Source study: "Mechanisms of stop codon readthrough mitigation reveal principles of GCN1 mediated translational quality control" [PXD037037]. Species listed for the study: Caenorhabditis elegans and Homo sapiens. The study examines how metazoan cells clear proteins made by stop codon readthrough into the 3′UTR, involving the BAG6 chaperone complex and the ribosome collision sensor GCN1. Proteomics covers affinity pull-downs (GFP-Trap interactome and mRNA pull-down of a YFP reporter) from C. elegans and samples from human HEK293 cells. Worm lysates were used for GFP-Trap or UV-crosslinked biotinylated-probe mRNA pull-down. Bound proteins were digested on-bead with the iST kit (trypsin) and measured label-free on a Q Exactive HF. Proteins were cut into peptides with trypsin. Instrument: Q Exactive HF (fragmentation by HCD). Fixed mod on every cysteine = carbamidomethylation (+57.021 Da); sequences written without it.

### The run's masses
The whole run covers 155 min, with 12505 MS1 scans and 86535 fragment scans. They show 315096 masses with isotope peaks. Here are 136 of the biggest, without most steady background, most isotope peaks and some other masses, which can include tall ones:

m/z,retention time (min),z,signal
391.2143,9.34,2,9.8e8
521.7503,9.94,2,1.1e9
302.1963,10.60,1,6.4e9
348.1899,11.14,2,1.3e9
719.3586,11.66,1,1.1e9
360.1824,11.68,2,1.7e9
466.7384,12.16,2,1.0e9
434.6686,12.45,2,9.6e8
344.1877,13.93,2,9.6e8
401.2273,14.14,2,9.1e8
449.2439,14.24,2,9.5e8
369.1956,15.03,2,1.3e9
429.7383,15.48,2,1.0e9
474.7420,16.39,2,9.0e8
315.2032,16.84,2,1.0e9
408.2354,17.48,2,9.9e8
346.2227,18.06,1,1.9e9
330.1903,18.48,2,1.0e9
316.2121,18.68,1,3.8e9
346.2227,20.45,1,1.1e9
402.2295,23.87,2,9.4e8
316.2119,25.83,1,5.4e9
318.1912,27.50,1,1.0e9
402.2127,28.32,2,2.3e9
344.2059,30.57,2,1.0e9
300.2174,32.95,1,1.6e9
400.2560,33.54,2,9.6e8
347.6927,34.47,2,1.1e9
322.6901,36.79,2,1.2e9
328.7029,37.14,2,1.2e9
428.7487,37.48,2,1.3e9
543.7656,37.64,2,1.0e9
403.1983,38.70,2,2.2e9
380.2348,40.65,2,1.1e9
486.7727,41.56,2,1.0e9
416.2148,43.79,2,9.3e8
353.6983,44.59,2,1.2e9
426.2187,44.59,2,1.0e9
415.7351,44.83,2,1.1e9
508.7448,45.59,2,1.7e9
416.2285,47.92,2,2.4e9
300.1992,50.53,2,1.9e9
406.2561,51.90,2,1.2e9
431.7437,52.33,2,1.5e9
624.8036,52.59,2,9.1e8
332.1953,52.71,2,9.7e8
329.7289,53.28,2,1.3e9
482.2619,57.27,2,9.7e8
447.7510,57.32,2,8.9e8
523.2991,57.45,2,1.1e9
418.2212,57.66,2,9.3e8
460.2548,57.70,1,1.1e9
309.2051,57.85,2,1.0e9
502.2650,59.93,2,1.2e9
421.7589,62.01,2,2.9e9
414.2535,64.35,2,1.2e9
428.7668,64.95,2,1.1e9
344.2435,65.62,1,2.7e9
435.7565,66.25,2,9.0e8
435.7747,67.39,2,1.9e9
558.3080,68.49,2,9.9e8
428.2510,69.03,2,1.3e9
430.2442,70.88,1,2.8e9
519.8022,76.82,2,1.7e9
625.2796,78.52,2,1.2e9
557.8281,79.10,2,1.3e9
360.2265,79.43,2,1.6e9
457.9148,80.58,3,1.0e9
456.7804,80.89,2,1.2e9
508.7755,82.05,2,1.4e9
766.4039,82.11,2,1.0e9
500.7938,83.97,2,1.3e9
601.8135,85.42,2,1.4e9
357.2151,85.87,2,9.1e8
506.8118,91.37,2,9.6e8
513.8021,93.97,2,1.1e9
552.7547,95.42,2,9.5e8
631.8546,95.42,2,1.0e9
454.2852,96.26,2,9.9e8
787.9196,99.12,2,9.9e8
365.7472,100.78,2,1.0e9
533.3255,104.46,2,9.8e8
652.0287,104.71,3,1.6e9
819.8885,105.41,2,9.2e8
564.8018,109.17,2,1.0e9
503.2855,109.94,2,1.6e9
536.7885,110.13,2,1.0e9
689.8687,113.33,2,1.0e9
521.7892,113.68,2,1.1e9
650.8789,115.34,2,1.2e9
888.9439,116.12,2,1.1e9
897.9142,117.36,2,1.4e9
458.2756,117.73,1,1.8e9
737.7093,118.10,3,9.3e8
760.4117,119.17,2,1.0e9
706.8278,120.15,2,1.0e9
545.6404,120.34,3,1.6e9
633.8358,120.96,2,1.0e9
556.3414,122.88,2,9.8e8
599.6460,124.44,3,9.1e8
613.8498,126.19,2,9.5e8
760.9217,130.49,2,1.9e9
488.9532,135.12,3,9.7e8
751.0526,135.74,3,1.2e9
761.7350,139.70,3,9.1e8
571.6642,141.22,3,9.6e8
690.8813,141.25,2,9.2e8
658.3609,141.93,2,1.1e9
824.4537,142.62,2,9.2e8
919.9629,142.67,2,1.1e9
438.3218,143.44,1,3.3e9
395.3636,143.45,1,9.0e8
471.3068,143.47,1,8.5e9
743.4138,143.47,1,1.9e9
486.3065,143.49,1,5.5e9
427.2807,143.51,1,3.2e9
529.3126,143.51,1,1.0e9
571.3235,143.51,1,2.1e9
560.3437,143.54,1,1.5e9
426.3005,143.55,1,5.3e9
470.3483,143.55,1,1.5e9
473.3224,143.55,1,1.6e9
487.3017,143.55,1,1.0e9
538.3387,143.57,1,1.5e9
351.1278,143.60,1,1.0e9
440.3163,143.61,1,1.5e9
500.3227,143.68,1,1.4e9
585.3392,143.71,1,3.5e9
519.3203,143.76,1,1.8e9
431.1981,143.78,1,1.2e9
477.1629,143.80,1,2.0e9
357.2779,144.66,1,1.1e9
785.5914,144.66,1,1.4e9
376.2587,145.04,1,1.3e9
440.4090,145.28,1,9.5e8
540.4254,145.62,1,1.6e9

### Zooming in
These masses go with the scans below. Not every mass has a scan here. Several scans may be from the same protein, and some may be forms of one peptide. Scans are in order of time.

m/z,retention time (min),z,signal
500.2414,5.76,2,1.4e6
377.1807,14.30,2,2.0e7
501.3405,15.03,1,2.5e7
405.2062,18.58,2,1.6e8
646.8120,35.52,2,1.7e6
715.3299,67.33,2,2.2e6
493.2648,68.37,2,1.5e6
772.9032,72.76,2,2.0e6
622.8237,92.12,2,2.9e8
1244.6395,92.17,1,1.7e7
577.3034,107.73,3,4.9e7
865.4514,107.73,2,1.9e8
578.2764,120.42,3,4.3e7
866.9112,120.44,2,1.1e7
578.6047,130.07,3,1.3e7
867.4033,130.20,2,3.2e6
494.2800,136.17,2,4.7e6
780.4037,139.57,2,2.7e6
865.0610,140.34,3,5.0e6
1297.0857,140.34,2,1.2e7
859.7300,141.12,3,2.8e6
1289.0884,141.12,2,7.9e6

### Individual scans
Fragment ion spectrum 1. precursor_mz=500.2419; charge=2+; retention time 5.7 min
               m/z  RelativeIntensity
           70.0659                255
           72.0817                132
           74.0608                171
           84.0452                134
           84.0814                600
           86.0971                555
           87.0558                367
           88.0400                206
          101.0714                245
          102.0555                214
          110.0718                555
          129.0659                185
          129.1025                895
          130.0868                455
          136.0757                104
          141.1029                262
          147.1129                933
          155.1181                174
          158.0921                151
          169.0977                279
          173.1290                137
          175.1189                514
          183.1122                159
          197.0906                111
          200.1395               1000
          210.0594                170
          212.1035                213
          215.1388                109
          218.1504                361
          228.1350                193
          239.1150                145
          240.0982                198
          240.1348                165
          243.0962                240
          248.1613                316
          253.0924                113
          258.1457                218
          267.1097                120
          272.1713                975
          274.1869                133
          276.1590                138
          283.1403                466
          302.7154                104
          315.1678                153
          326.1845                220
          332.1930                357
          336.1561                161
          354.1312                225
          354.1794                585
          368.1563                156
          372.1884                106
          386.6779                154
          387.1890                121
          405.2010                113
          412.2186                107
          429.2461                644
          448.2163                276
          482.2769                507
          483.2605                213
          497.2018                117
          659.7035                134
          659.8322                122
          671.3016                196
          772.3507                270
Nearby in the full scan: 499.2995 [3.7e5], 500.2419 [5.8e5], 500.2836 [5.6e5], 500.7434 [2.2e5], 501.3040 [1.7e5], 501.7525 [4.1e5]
Proposed peptide: NLTHEEEK 0.98
What each peak is:
y1: 147.1129
y2: 276.1590
y3: 405.2010
y5: 671.3016
y5++: 336.1561
y6: 772.3507
y6++: 386.6779
b2: 228.1350
y1-H2O: 129.1025
y1-NH3: 130.0868
y2-H2O: 258.1457
y3-H2O: 387.1890
a1: 87.0558
a2: 200.1395
internal THE: 368.1563
internal THEE: 497.2018
imm(T): 74.0608
imm(E-H2O): 84.0452
imm(K-NH3): 84.0814
imm(L/I): 86.0971
imm(E): 102.0555
imm(H): 110.0718

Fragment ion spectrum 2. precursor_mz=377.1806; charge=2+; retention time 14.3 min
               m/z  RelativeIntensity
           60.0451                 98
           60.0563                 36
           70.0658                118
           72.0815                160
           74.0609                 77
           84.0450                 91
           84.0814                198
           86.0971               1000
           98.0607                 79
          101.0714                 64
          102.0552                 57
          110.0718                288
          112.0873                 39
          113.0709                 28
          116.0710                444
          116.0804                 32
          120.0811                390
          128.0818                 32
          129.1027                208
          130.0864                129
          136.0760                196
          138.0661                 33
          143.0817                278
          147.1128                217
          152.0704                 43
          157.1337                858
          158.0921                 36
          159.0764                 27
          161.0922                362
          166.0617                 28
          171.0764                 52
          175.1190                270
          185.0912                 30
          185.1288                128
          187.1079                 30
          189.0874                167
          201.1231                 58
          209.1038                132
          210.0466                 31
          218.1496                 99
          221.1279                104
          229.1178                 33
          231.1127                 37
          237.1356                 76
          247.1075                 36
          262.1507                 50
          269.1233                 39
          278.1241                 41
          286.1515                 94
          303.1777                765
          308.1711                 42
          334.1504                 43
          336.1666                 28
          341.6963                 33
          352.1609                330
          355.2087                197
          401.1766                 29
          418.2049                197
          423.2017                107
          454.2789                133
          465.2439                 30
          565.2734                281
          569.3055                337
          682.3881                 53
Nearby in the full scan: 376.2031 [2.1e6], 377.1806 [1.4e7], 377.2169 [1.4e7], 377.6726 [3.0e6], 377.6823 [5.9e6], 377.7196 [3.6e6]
Proposed peptide: unassigned

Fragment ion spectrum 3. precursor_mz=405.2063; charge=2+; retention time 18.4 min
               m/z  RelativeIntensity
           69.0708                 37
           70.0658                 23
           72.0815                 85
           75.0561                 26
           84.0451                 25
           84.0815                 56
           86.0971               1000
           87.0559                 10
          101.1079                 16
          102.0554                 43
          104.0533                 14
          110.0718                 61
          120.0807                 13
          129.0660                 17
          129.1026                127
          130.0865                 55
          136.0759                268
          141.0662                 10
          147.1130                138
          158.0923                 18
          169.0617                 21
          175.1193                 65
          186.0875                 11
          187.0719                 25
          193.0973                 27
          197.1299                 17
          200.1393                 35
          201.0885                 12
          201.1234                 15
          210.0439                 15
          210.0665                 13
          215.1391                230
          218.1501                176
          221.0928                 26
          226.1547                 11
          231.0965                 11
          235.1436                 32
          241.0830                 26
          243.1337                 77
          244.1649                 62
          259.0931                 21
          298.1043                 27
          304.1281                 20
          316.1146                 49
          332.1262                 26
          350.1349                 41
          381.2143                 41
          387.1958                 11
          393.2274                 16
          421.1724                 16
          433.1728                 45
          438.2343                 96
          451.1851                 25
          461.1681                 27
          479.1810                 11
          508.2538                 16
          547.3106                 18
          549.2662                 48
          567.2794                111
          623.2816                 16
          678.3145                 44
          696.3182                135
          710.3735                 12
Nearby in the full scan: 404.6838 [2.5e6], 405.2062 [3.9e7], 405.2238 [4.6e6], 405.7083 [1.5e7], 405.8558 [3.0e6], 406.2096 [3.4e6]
Proposed peptide: IEEGYAK 0.95
What each peak is:
y1: 147.1130
y2: 218.1501
y3: 381.2143
y4: 438.2343
y5: 567.2794
y6: 696.3182
b2: 243.1337
y1-H2O: 129.1026
y1-NH3: 130.0865
y2-H2O: 200.1393
y2-NH3: 201.1234
y5-H2O: 549.2662
y6-H2O: 678.3145
a2: 215.1391
internal EG-H2O: 169.0617
internal EG: 187.0719
internal GY-CO: 193.0973
internal GY: 221.0928
internal EE-CO: 231.0965
internal EE-H2O: 241.0830
internal EE: 259.0931
internal EEG-H2O: 298.1043
internal EEG: 316.1146
internal EGY-H2O: 332.1262
internal EGY: 350.1349
internal EGYA: 421.1724
internal EEGY: 479.1810
imm(E-H2O): 84.0451
imm(K-NH3): 84.0815
imm(L/I): 86.0971
imm(K): 101.1079
imm(E): 102.0554
imm(Y): 136.0759

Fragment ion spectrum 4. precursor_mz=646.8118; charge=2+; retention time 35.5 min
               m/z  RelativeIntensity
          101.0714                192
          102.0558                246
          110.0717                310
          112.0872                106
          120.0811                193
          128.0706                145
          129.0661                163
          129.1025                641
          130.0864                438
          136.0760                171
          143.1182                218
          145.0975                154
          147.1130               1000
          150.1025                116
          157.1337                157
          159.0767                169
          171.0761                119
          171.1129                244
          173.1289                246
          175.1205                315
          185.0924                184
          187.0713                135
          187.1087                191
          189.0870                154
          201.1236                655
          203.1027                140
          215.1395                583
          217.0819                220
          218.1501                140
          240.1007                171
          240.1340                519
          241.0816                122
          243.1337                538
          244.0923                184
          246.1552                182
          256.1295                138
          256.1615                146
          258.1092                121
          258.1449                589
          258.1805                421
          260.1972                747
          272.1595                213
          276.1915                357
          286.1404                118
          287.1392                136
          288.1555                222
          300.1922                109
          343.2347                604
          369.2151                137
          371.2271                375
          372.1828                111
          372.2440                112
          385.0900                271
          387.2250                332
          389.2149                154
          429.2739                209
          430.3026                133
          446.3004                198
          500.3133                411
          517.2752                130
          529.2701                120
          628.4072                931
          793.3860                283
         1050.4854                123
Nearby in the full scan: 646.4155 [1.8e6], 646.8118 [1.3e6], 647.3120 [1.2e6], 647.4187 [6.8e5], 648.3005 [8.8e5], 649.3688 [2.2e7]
Proposed peptide: IEEQFEQNQK 0.99
What each peak is:
y1: 147.1130
y3: 389.2149
y4: 517.2752
y6: 793.3860
y8: 1050.4854
b2: 243.1337
y1-H2O: 129.1025
y1-NH3: 130.0864
y2-NH3: 258.1449
a2: 215.1395
imm(Q): 101.0714
imm(E): 102.0558
imm(F): 120.0811

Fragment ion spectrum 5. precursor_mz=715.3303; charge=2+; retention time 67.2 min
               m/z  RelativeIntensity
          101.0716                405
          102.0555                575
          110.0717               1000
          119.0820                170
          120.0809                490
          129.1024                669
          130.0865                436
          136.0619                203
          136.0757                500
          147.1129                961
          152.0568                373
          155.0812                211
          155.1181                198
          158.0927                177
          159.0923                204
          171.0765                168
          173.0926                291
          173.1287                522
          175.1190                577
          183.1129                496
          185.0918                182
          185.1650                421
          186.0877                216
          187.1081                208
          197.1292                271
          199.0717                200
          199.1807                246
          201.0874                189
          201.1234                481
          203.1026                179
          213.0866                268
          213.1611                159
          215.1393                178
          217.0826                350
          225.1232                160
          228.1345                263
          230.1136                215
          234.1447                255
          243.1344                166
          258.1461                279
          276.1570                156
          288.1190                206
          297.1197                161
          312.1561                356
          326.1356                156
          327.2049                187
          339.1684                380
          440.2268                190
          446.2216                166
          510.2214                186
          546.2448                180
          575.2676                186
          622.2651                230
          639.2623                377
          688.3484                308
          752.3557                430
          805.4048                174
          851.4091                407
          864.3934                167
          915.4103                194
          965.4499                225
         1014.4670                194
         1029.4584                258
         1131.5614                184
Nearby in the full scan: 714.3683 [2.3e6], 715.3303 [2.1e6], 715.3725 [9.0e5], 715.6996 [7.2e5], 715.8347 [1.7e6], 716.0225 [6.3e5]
Proposed peptide: LSEANYLEM[Oxidation]ESK 0.99
What each peak is:
y1: 147.1129
y2: 234.1447
y4: 510.2214
y5: 639.2623
y6: 752.3557
y7: 915.4103
y8: 1029.4584
b2: 201.1234
y1-H2O: 129.1024
y1-NH3: 130.0865
y4-CH4SO: 446.2216
y5-CH4SO: 575.2676
y6-CH4SO: 688.3484
y7-CH4SO: 851.4091
b2-H2O: 183.1129
b3-H2O: 312.1561
a2: 173.1287
internal SEA: 288.1190
imm(E): 102.0555
imm(Y): 136.0757

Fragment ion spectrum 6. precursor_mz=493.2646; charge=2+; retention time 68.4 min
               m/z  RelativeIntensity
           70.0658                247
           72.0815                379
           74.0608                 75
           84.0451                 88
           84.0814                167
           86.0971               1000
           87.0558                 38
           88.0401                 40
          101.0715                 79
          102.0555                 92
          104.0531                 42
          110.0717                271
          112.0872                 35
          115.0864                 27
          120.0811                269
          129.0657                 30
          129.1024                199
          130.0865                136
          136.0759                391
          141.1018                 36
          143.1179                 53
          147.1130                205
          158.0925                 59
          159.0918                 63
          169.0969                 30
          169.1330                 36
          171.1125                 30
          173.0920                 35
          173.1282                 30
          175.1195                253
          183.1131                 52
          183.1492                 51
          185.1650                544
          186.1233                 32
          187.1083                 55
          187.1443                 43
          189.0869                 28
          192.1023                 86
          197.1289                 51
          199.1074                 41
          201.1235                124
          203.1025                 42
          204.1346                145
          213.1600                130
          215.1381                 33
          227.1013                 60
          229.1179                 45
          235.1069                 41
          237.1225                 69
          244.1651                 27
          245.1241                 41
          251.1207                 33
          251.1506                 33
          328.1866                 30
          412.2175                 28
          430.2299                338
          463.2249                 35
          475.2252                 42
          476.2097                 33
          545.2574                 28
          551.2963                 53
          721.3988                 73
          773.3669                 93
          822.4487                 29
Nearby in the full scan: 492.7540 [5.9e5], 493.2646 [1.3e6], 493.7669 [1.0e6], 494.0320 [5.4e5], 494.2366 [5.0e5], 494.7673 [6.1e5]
Proposed peptide: LVDLDPEGK 0.99
What each peak is:
y1: 147.1130
y2: 204.1346
y4: 430.2299
y5: 545.2574
y7: 773.3669
b2: 213.1600
b3: 328.1866
y1-H2O: 129.1024
y1-NH3: 130.0865
y2-H2O: 186.1233
y2-NH3: 187.1083
y4-H2O: 412.2175
a2: 185.1650
internal PE-CO: 199.1074
internal DL-CO: 201.1235
internal PE: 227.1013
internal DL: 229.1179
imm(P): 70.0658
imm(V): 72.0815
imm(E-H2O): 84.0451
imm(K-NH3): 84.0814
imm(L/I): 86.0971
imm(D): 88.0401
imm(E): 102.0555

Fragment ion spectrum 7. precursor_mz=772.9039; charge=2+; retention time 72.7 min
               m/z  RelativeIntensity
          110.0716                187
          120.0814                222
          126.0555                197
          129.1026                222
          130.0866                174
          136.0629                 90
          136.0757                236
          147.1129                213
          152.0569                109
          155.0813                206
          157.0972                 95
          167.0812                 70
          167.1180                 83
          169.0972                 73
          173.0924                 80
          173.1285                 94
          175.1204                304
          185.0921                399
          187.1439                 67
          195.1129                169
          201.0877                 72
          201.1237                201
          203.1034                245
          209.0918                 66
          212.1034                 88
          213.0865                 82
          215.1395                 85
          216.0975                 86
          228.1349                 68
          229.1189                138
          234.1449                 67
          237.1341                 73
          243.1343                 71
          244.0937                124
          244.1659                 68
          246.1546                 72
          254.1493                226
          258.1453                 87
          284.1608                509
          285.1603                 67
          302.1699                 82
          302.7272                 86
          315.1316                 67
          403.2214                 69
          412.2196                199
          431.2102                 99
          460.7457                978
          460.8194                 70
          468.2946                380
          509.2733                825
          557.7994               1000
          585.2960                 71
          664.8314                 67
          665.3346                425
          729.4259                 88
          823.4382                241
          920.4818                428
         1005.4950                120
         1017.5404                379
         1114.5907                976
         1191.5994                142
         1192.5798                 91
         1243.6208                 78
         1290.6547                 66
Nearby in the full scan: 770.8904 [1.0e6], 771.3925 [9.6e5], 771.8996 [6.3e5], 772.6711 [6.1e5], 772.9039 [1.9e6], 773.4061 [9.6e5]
Proposed peptide: TTVEPPPPEEPPVR 0.99
What each peak is:
y1: 175.1204
y4: 468.2946
y7: 823.4382
y7++: 412.2196
y8: 920.4818
y8++: 460.7457
y9: 1017.5404
y9++: 509.2733
y10: 1114.5907
y10++: 557.7994
y11: 1243.6208
b2: 203.1034
b3: 302.1699
b4: 431.2102
b2-H2O: 185.0921
b3-H2O: 284.1608
a4: 403.2214
internal PP-CO: 167.1180
internal TV-CO: 173.1285
internal PP: 195.1129
internal TV: 201.1237
internal VE: 229.1189

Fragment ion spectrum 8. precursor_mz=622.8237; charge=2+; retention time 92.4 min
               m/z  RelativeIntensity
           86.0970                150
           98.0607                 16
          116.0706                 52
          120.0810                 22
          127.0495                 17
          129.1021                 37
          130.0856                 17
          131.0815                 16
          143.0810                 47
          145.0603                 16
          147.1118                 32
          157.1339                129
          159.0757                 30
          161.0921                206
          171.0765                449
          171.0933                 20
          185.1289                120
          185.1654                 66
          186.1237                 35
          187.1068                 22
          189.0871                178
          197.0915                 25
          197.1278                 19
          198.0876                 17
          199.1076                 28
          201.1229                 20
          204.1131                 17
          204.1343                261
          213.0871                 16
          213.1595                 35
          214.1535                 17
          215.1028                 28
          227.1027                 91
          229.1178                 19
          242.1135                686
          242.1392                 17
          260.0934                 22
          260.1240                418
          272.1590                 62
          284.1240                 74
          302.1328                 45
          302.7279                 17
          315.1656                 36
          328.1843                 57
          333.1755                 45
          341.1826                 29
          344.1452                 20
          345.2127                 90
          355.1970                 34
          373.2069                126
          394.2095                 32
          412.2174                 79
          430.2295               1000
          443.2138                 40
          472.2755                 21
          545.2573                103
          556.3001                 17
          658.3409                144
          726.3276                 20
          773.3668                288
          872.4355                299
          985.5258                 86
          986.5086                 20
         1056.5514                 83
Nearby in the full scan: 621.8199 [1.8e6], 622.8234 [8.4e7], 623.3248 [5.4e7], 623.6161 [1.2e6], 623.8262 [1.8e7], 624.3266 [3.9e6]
Against scan 6, the neutral mass is about 259.12 Da heavier. Recurring here: scan 6's y1, y2, y4, y5 and y7. Shifted by that mass: that scan's b2 to 472.2755 (b5 here).
Proposed peptide: TSALVDLDPEGK 0.99
What each peak is:
y1: 147.1118
y2: 204.1343
y3: 333.1755
y4: 430.2295
y5: 545.2573
y6: 658.3409
y7: 773.3668
y8: 872.4355
y9: 985.5258
y10: 1056.5514
b2: 189.0871
b3: 260.1240
b4: 373.2069
b5: 472.2755
y1-H2O: 129.1021
y1-NH3: 130.0856
y2-H2O: 186.1237
y2-NH3: 187.1068
y3-H2O: 315.1656
y4-H2O: 412.2174
b2-H2O: 171.0765
b3-H2O: 242.1135
b4-H2O: 355.1970
a2: 161.0921
a4: 345.2127
internal SA-CO: 131.0815
internal AL-CO: 157.1339
internal SA: 159.0757
internal AL: 185.1289
internal LV-CO: 185.1654
internal PE-CO: 199.1076
internal DL-CO: 201.1229
internal DP: 213.0871
internal LV: 213.1595
internal VD: 215.1028
internal PE: 227.1027
internal DL: 229.1178
internal SAL: 272.1590
internal PEG: 284.1240
internal LVD: 328.1843
internal DLD: 344.1452
internal VDLD: 443.2138
imm(L/I): 86.0970

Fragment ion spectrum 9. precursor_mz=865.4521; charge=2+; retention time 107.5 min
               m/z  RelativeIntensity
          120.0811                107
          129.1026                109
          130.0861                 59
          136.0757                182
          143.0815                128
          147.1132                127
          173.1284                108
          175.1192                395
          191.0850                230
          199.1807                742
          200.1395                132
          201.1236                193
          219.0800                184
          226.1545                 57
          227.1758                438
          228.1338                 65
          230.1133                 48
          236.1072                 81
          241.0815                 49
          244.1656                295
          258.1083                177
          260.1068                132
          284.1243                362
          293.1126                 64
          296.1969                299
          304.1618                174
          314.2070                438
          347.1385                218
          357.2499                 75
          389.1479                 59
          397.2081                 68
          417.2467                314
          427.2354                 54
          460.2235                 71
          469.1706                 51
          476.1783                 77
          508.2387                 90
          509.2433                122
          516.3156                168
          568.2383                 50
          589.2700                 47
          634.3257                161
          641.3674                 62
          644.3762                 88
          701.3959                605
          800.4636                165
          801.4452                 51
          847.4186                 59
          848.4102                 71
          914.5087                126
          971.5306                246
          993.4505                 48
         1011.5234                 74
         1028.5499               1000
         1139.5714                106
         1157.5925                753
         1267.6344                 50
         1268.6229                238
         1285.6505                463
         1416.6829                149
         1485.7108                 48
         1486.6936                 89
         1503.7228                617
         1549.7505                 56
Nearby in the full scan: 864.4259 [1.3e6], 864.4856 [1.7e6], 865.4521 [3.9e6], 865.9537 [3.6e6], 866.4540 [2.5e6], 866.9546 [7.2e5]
Proposed peptide: IISMQEGGNVGQVLER 0.99
What each peak is:
y1: 175.1192
y2: 304.1618
y3: 417.2467
y4: 516.3156
y5: 644.3762
y6: 701.3959
y7: 800.4636
y8: 914.5087
y9: 971.5306
y10: 1028.5499
y11: 1157.5925
y12: 1285.6505
y13: 1416.6829
y14: 1503.7228
b2: 227.1758
b3: 314.2070
y10-NH3: 1011.5234
y12-H2O: 1267.6344
y12-NH3: 1268.6229
y12-H2O++: 634.3257
y14-H2O: 1485.7108
y14-NH3: 1486.6936
b3-H2O: 296.1969
b4-H2O: 427.2354
a2: 199.1807
internal IS-CO: 173.1284
internal SM-CO: 191.0850
internal QV-CO: 200.1395
internal IS: 201.1236
internal SM: 219.0800
internal QV: 228.1338
internal QE-CO: 230.1133
internal QE: 258.1083
internal MQ: 260.1068
internal SMQ: 347.1385
internal MQE: 389.1479
internal ISMQ: 460.2235
internal SMQE: 476.1783

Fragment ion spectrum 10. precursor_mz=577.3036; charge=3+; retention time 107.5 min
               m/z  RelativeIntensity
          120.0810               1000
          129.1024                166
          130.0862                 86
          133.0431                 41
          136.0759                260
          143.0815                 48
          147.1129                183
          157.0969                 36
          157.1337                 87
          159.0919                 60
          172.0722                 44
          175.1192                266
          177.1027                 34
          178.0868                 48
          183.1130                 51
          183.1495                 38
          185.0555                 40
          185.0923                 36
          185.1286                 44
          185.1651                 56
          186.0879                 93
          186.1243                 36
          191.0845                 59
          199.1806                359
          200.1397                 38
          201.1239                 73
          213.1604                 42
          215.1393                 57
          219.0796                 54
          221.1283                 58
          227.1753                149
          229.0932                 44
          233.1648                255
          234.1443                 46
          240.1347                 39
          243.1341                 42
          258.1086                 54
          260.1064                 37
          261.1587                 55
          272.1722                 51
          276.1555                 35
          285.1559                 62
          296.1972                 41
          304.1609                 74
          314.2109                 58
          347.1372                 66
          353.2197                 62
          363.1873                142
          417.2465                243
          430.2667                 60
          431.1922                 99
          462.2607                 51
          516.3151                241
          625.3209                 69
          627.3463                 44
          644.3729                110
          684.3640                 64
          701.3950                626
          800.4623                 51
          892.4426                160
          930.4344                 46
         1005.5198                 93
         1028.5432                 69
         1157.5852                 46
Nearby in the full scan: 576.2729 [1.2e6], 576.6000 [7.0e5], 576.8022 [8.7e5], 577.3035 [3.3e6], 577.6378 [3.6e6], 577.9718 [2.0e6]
Same neutral mass as scan 9, at another charge and at about the same time. The peaks in common include scan 9's y2, y3, y4, y5, y6, y7, y10 and y11.
Proposed peptide: IISMQEGGNVGQVLER 0.99
What each peak is:
y1: 175.1192
y2: 304.1609
y3: 417.2465
y4: 516.3151
y5: 644.3729
y6: 701.3950
y7: 800.4623
y10: 1028.5432
y11: 1157.5852
b2: 227.1753
b3: 314.2109
b9: 930.4344
y5-NH3: 627.3463
y6-NH3: 684.3640
b3-H2O: 296.1972
a2: 199.1806
internal GGN: 229.0932
internal VGQ: 285.1559
internal SMQ: 347.1372

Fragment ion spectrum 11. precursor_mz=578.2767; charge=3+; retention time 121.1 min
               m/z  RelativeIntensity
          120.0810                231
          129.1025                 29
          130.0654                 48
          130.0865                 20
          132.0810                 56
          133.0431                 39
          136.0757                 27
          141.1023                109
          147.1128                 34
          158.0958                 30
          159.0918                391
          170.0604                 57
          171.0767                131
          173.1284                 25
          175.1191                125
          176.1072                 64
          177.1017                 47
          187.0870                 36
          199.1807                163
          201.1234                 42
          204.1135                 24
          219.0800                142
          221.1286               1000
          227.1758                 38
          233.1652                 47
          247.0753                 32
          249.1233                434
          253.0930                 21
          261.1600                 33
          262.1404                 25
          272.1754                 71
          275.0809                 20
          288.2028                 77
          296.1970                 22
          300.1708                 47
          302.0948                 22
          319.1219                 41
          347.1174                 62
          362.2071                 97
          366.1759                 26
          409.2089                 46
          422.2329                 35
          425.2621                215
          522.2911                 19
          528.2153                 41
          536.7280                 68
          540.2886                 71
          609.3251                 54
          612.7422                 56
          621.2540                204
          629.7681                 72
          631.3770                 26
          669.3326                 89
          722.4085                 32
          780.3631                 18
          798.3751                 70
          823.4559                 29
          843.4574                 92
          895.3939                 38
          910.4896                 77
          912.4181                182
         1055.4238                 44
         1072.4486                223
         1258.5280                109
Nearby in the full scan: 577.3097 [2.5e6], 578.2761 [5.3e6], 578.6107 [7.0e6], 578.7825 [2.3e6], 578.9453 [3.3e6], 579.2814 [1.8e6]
Proposed peptide: TFLIWCNEEDHLR 0.99
What each peak is:
y1: 175.1191
y2: 288.2028
y3: 425.2621
y4: 540.2886
y5: 669.3326
y6: 798.3751
y7: 912.4181
y8: 1072.4486
y8++: 536.7280
y9: 1258.5280
y9++: 629.7681
b2: 249.1233
b3: 362.2071
y6-H2O: 780.3631
y7-NH3: 895.3939
y8-NH3: 1055.4238
y8-NH3++: 528.2153
y9-NH3++: 621.2540
a2: 221.1286
internal LI-CO: 199.1807
internal LI: 227.1758
internal FL-CO: 233.1652
internal DH: 253.0930
internal FL: 261.1600
internal IW-CO: 272.1754
internal CN: 275.0809
internal IW: 300.1708
internal WC-CO: 319.1219
internal WC: 347.1174
internal DHL: 366.1759
imm(F): 120.0810
imm(C(cam)): 133.0431
imm(W): 159.0918

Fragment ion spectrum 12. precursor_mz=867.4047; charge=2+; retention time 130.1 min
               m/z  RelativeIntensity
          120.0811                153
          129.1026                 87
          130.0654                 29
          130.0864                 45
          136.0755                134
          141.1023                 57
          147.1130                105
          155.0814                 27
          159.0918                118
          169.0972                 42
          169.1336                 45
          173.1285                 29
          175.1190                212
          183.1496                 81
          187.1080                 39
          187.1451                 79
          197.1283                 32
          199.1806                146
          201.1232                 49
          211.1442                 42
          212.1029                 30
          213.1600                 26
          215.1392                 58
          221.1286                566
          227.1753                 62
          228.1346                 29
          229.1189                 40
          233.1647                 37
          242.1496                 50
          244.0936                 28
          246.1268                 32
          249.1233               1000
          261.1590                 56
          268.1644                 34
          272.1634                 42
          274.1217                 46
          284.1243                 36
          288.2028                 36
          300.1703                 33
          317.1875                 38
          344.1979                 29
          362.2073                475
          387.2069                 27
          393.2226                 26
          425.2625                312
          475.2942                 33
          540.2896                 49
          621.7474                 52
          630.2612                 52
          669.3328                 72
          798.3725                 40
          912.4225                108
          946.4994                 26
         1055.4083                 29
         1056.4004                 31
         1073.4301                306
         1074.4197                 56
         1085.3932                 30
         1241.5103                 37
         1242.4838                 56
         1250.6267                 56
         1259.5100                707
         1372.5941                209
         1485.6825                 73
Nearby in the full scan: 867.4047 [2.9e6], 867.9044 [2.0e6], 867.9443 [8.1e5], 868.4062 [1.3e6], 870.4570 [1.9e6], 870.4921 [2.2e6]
Compared with scan 11, the neutral mass is about 0.99 Da heavier. Shared peaks include scan 11's b2, b3, y1, y2, y3, y4, y5 and y6. Shifted by that mass, divided by the ion's charge: scan 11's y8 to 1073.4301, y9 to 1259.5100, y9++ to 630.2612.
Proposed peptide: TFLIWCN[Deamidated]EEDHLR 0.99
What each peak is:
y1: 175.1190
y2: 288.2028
y3: 425.2625
y4: 540.2896
y5: 669.3328
y6: 798.3725
y8: 1073.4301
y9: 1259.5100
y9++: 630.2612
y10: 1372.5941
y11: 1485.6825
b2: 249.1233
b3: 362.2073
b4: 475.2942
y8-NH3: 1056.4004
y9-H2O: 1241.5103
y9-NH3: 1242.4838
y9-NH3++: 621.7474
b3-H2O: 344.1979
a2: 221.1286
internal LI-CO: 199.1806
internal LI: 227.1753
internal FL-CO: 233.1647
internal FL: 261.1590
internal IW: 300.1703
imm(F): 120.0811
imm(W): 159.0918

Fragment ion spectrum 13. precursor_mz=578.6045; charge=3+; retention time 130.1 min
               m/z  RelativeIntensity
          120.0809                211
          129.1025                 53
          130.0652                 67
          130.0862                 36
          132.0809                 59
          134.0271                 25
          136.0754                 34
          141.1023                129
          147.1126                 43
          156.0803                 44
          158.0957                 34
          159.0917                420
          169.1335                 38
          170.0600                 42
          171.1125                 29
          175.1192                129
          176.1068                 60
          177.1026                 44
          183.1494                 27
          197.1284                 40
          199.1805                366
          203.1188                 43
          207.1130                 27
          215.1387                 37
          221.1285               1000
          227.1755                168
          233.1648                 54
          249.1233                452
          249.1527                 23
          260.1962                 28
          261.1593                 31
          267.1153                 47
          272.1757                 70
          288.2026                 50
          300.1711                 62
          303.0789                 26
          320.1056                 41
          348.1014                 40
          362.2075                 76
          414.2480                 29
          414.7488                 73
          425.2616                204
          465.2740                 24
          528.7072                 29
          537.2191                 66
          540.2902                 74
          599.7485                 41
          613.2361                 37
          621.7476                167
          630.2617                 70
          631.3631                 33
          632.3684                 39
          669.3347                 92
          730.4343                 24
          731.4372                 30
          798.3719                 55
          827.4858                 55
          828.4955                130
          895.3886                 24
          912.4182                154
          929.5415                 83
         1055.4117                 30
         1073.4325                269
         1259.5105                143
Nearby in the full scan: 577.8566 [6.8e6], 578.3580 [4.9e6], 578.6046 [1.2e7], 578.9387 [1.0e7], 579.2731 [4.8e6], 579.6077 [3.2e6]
Same neutral mass as scan 12, in a different charge state and at about the same time. Recurring here: scan 12's y2, y3, y4, y5, y6, y8, y9 and y9++.
Proposed peptide: TFLIWCN[Deamidated]EEDHLR 0.98
What each peak is:
y1: 175.1192
y2: 288.2026
y3: 425.2616
y4: 540.2902
y5: 669.3347
y6: 798.3719
y8: 1073.4325
y8++: 537.2191
y9: 1259.5105
y9++: 630.2617
b2: 249.1233
b3: 362.2075
y7-H2O: 895.3886
y8-H2O: 1055.4117
y8-NH3++: 528.7072
y9-NH3++: 621.7476
a2: 221.1285
internal LI-CO: 199.1805
internal LI: 227.1755
internal FL-CO: 233.1648
internal FL: 261.1593
internal IW-CO: 272.1757
internal IW: 300.1711
imm(F): 120.0809
imm(W): 159.0917

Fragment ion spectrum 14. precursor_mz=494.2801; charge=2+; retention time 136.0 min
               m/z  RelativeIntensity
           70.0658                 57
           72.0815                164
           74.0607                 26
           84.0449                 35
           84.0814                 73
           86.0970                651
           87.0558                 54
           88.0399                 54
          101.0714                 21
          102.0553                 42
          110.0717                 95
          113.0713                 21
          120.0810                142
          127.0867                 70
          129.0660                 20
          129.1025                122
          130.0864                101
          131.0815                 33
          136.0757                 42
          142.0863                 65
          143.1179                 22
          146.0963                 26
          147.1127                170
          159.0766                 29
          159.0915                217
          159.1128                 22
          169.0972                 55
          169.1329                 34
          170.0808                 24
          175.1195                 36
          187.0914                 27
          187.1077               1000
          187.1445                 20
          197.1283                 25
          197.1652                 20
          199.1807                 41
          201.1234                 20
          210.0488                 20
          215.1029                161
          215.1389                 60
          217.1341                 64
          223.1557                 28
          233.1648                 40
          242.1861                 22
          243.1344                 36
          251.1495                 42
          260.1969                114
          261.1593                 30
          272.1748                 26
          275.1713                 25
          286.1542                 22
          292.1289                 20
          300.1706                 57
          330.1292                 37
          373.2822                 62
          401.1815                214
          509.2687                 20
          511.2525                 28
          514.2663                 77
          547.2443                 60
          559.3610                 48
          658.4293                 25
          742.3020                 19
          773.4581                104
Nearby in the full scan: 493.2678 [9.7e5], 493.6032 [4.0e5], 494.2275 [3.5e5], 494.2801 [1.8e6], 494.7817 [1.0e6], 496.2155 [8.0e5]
Proposed peptide: DVDVWLLK 0.99
What each peak is:
y1: 147.1127
y2: 260.1969
y3: 373.2822
y4: 559.3610
y5: 658.4293
y6: 773.4581
b2: 215.1029
b3: 330.1292
y1-H2O: 129.1025
y1-NH3: 130.0864
y2-H2O: 242.1861
a1: 88.0399
a2: 187.1077
internal WL-CO: 272.1748
internal VW: 286.1542
internal WL: 300.1706
internal DVW: 401.1815
internal DVWL: 514.2663
imm(V): 72.0815
imm(K-NH3): 84.0814
imm(L/I): 86.0970
imm(W): 159.0915

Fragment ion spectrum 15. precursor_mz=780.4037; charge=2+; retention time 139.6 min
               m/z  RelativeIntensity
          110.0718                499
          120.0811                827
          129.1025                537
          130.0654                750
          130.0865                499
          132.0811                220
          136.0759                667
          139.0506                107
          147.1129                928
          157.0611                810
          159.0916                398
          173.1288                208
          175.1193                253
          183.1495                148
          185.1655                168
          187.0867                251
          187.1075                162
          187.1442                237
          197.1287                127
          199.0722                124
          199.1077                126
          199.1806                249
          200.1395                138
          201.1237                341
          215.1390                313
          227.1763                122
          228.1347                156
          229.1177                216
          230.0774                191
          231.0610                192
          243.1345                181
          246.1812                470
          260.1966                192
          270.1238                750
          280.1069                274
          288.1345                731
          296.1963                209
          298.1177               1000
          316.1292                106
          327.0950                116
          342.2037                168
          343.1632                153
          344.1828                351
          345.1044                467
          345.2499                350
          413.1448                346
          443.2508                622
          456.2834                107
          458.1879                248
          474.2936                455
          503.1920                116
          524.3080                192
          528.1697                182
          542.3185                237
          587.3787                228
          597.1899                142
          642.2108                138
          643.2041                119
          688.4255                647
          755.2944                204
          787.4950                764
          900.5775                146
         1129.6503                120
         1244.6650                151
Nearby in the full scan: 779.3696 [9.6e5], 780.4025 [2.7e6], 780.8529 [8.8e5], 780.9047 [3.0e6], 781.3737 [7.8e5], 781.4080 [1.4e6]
Proposed peptide: EWDDNIVTIEVVK 0.99
What each peak is:
y1: 147.1129
y2: 246.1812
y3: 345.2499
y4: 474.2936
y5: 587.3787
y6: 688.4255
y7: 787.4950
y8: 900.5775
y10: 1129.6503
y11: 1244.6650
b2: 316.1292
y1-H2O: 129.1025
y1-NH3: 130.0865
y4-H2O: 456.2834
b2-H2O: 298.1177
b3-H2O: 413.1448
b4-H2O: 528.1697
b5-H2O: 642.2108
b5-NH3: 643.2041
b6-H2O: 755.2944
a2: 288.1345
internal IEV: 342.2037
internal DNI: 343.1632
internal TIE: 344.1828
internal DDN: 345.1044
internal VTIE: 443.2508
internal DDNI: 458.1879
imm(W): 159.0916

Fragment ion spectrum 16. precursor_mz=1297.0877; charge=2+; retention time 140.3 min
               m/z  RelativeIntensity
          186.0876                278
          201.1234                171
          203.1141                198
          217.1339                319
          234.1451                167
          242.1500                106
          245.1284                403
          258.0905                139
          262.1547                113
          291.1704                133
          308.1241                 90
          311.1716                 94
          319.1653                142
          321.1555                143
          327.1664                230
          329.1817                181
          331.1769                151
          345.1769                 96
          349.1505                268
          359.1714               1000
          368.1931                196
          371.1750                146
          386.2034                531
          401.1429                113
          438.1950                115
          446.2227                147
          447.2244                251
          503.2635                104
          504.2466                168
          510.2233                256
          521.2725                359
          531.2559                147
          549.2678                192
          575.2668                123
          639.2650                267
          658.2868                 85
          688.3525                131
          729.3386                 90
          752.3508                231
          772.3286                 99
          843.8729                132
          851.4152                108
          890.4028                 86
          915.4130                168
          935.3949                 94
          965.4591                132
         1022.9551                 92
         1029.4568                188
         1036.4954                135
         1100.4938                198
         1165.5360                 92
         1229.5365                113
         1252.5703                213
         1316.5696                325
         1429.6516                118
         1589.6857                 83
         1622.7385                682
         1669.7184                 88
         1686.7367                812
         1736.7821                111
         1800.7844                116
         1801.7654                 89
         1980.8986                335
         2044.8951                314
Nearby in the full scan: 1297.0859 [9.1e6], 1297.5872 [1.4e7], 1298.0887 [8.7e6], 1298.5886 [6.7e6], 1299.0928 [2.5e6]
Compared with scan 5, this peptide measures about 1163.51 Da heavier. The peaks in common include scan 5's y2, y4, y5, y6, y7 and y8.
Proposed peptide: SLQGYPFNPCLSEANYLEM[Oxidation]ESK 0.99
What each peak is:
y2: 234.1451
y4: 510.2233
y5: 639.2650
y6: 752.3508
y7: 915.4130
y8: 1029.4568
y9: 1100.4938
y10: 1229.5365
y11: 1316.5696
y12: 1429.6516
y13: 1589.6857
y14: 1686.7367
y14++: 843.8729
y15: 1800.7844
y17: 2044.8951
y17++: 1022.9551
b2: 201.1234
b3: 329.1817
b4: 386.2034
b5: 549.2678
y3-H2O: 345.1769
y4-CH4SO: 446.2227
y5-CH4SO: 575.2668
y6-CH4SO: 688.3525
y7-CH4SO: 851.4152
y8-CH4SO: 965.4591
y9-CH4SO: 1036.4954
y10-CH4SO: 1165.5360
y11-CH4SO: 1252.5703
y14-CH4SO: 1622.7385
y14-NH3: 1669.7184
y15-CH4SO: 1736.7821
y17-CH4SO: 1980.8986
b3-H2O: 311.1716
b4-H2O: 368.1931
b5-H2O: 531.2559
b8-NH3: 890.4028
a5: 521.2725
internal QG: 186.0876
internal PF-CO: 217.1339
internal LQ: 242.1500
internal PF: 245.1284
internal PC: 258.0905
internal QGY: 349.1505
internal PFN: 359.1714
internal PCL: 371.1750
internal PCLSEA: 658.2868
internal PFNPCL: 729.3386

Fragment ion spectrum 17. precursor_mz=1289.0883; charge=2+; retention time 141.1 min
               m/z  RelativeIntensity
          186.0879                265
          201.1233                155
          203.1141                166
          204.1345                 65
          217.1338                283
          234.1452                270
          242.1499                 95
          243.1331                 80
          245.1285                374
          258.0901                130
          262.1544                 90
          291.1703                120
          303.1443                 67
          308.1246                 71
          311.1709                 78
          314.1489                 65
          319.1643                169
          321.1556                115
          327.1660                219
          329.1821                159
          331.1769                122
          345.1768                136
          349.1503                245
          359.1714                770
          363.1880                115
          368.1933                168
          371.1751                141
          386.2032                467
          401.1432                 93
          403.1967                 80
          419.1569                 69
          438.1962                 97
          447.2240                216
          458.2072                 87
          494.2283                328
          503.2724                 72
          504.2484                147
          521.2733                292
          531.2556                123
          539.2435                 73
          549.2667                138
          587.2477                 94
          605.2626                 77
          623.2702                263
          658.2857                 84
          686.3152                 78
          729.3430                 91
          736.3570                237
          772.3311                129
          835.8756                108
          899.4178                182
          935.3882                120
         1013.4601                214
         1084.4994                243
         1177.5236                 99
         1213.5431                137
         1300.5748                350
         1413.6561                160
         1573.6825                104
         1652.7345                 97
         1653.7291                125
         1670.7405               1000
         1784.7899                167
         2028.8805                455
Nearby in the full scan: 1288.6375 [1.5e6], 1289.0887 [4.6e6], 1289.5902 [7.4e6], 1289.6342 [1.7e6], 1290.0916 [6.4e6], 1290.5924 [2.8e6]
Against scan 16, this peptide measures about 16.00 Da lighter. The peaks in common include that scan's b2, b3, b4, b5 and y2. Shifted by that mass: that scan's y4 to 494.2283, y5 to 623.2702, y6 to 736.3570, y7 to 899.4178, y8 to 1013.4601.
Proposed peptide: SLQGYPFNPCLSEANYLEMESK 0.99
What each peak is:
y2: 234.1452
y3: 363.1880
y4: 494.2283
y5: 623.2702
y6: 736.3570
y7: 899.4178
y8: 1013.4601
y9: 1084.4994
y10: 1213.5431
y11: 1300.5748
y12: 1413.6561
y13: 1573.6825
y14: 1670.7405
y14++: 835.8756
y15: 1784.7899
b2: 201.1233
b3: 329.1821
b4: 386.2032
b5: 549.2667
y3-H2O: 345.1768
y5-H2O: 605.2626
y14-H2O: 1652.7345
b3-H2O: 311.1709
b4-H2O: 368.1933
b5-H2O: 531.2556
a5: 521.2733
internal QG: 186.0879
internal PF-CO: 217.1338
internal LQ: 242.1499
internal LE: 243.1331
internal PF: 245.1285
internal PC: 258.0901
internal QGY: 349.1503
internal PFN: 359.1714
internal PCL: 371.1751
internal PCLS: 458.2072
internal PCLSE: 587.2477
internal PCLSEA: 658.2857
internal PFNPCL: 729.3430
y14-H2O isotope: 1653.7291

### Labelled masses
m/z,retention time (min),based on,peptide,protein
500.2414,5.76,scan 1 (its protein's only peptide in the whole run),NLTHEEEK,pbo-4 (rests on one peptide)
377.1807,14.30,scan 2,no label,-
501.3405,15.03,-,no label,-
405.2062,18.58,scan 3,IEEGYAK,F46H5.3
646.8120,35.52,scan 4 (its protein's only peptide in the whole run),IEEQFEQNQK,suco-1 (rests on one peptide)
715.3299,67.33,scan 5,LSEANYLEM[Oxidation]ESK,F46H5.3
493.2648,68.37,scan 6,LVDLDPEGK,F46H5.3
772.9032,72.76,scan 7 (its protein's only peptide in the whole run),TTVEPPPPEEPPVR,max-2 (rests on one peptide)
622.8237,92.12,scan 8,TSALVDLDPEGK,F46H5.3
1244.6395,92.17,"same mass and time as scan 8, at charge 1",TSALVDLDPEGK,F46H5.3
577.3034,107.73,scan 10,IISMQEGGNVGQVLER,F46H5.3
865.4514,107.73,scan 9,IISMQEGGNVGQVLER,F46H5.3
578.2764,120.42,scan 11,TFLIWCNEEDHLR,F46H5.3
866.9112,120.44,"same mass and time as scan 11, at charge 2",TFLIWCNEEDHLR,F46H5.3
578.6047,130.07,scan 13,TFLIWCN[Deamidated]EEDHLR,F46H5.3
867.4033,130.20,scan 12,TFLIWCN[Deamidated]EEDHLR,F46H5.3
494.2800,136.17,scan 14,DVDVWLLK,F57B9.1
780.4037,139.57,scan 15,EWDDNIVTIEVVK,C06H2.2
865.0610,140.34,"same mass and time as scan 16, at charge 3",SLQGYPFNPCLSEANYLEM[Oxidation]ESK,F46H5.3
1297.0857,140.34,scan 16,SLQGYPFNPCLSEANYLEM[Oxidation]ESK,F46H5.3
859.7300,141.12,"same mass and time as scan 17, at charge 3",SLQGYPFNPCLSEANYLEMESK,F46H5.3
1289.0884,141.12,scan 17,SLQGYPFNPCLSEANYLEMESK,F46H5.3

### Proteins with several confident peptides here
- Scans 3, 5, 6, 8, 9, 10, 11, 12, 13, 16 and 17: 7 peptides of Probable arginine kinase F46H5.3 (F46H5.3, Q10454). These scans cover residues 48-54, 147-158, 170-191 and 258-286 of its 396 residues.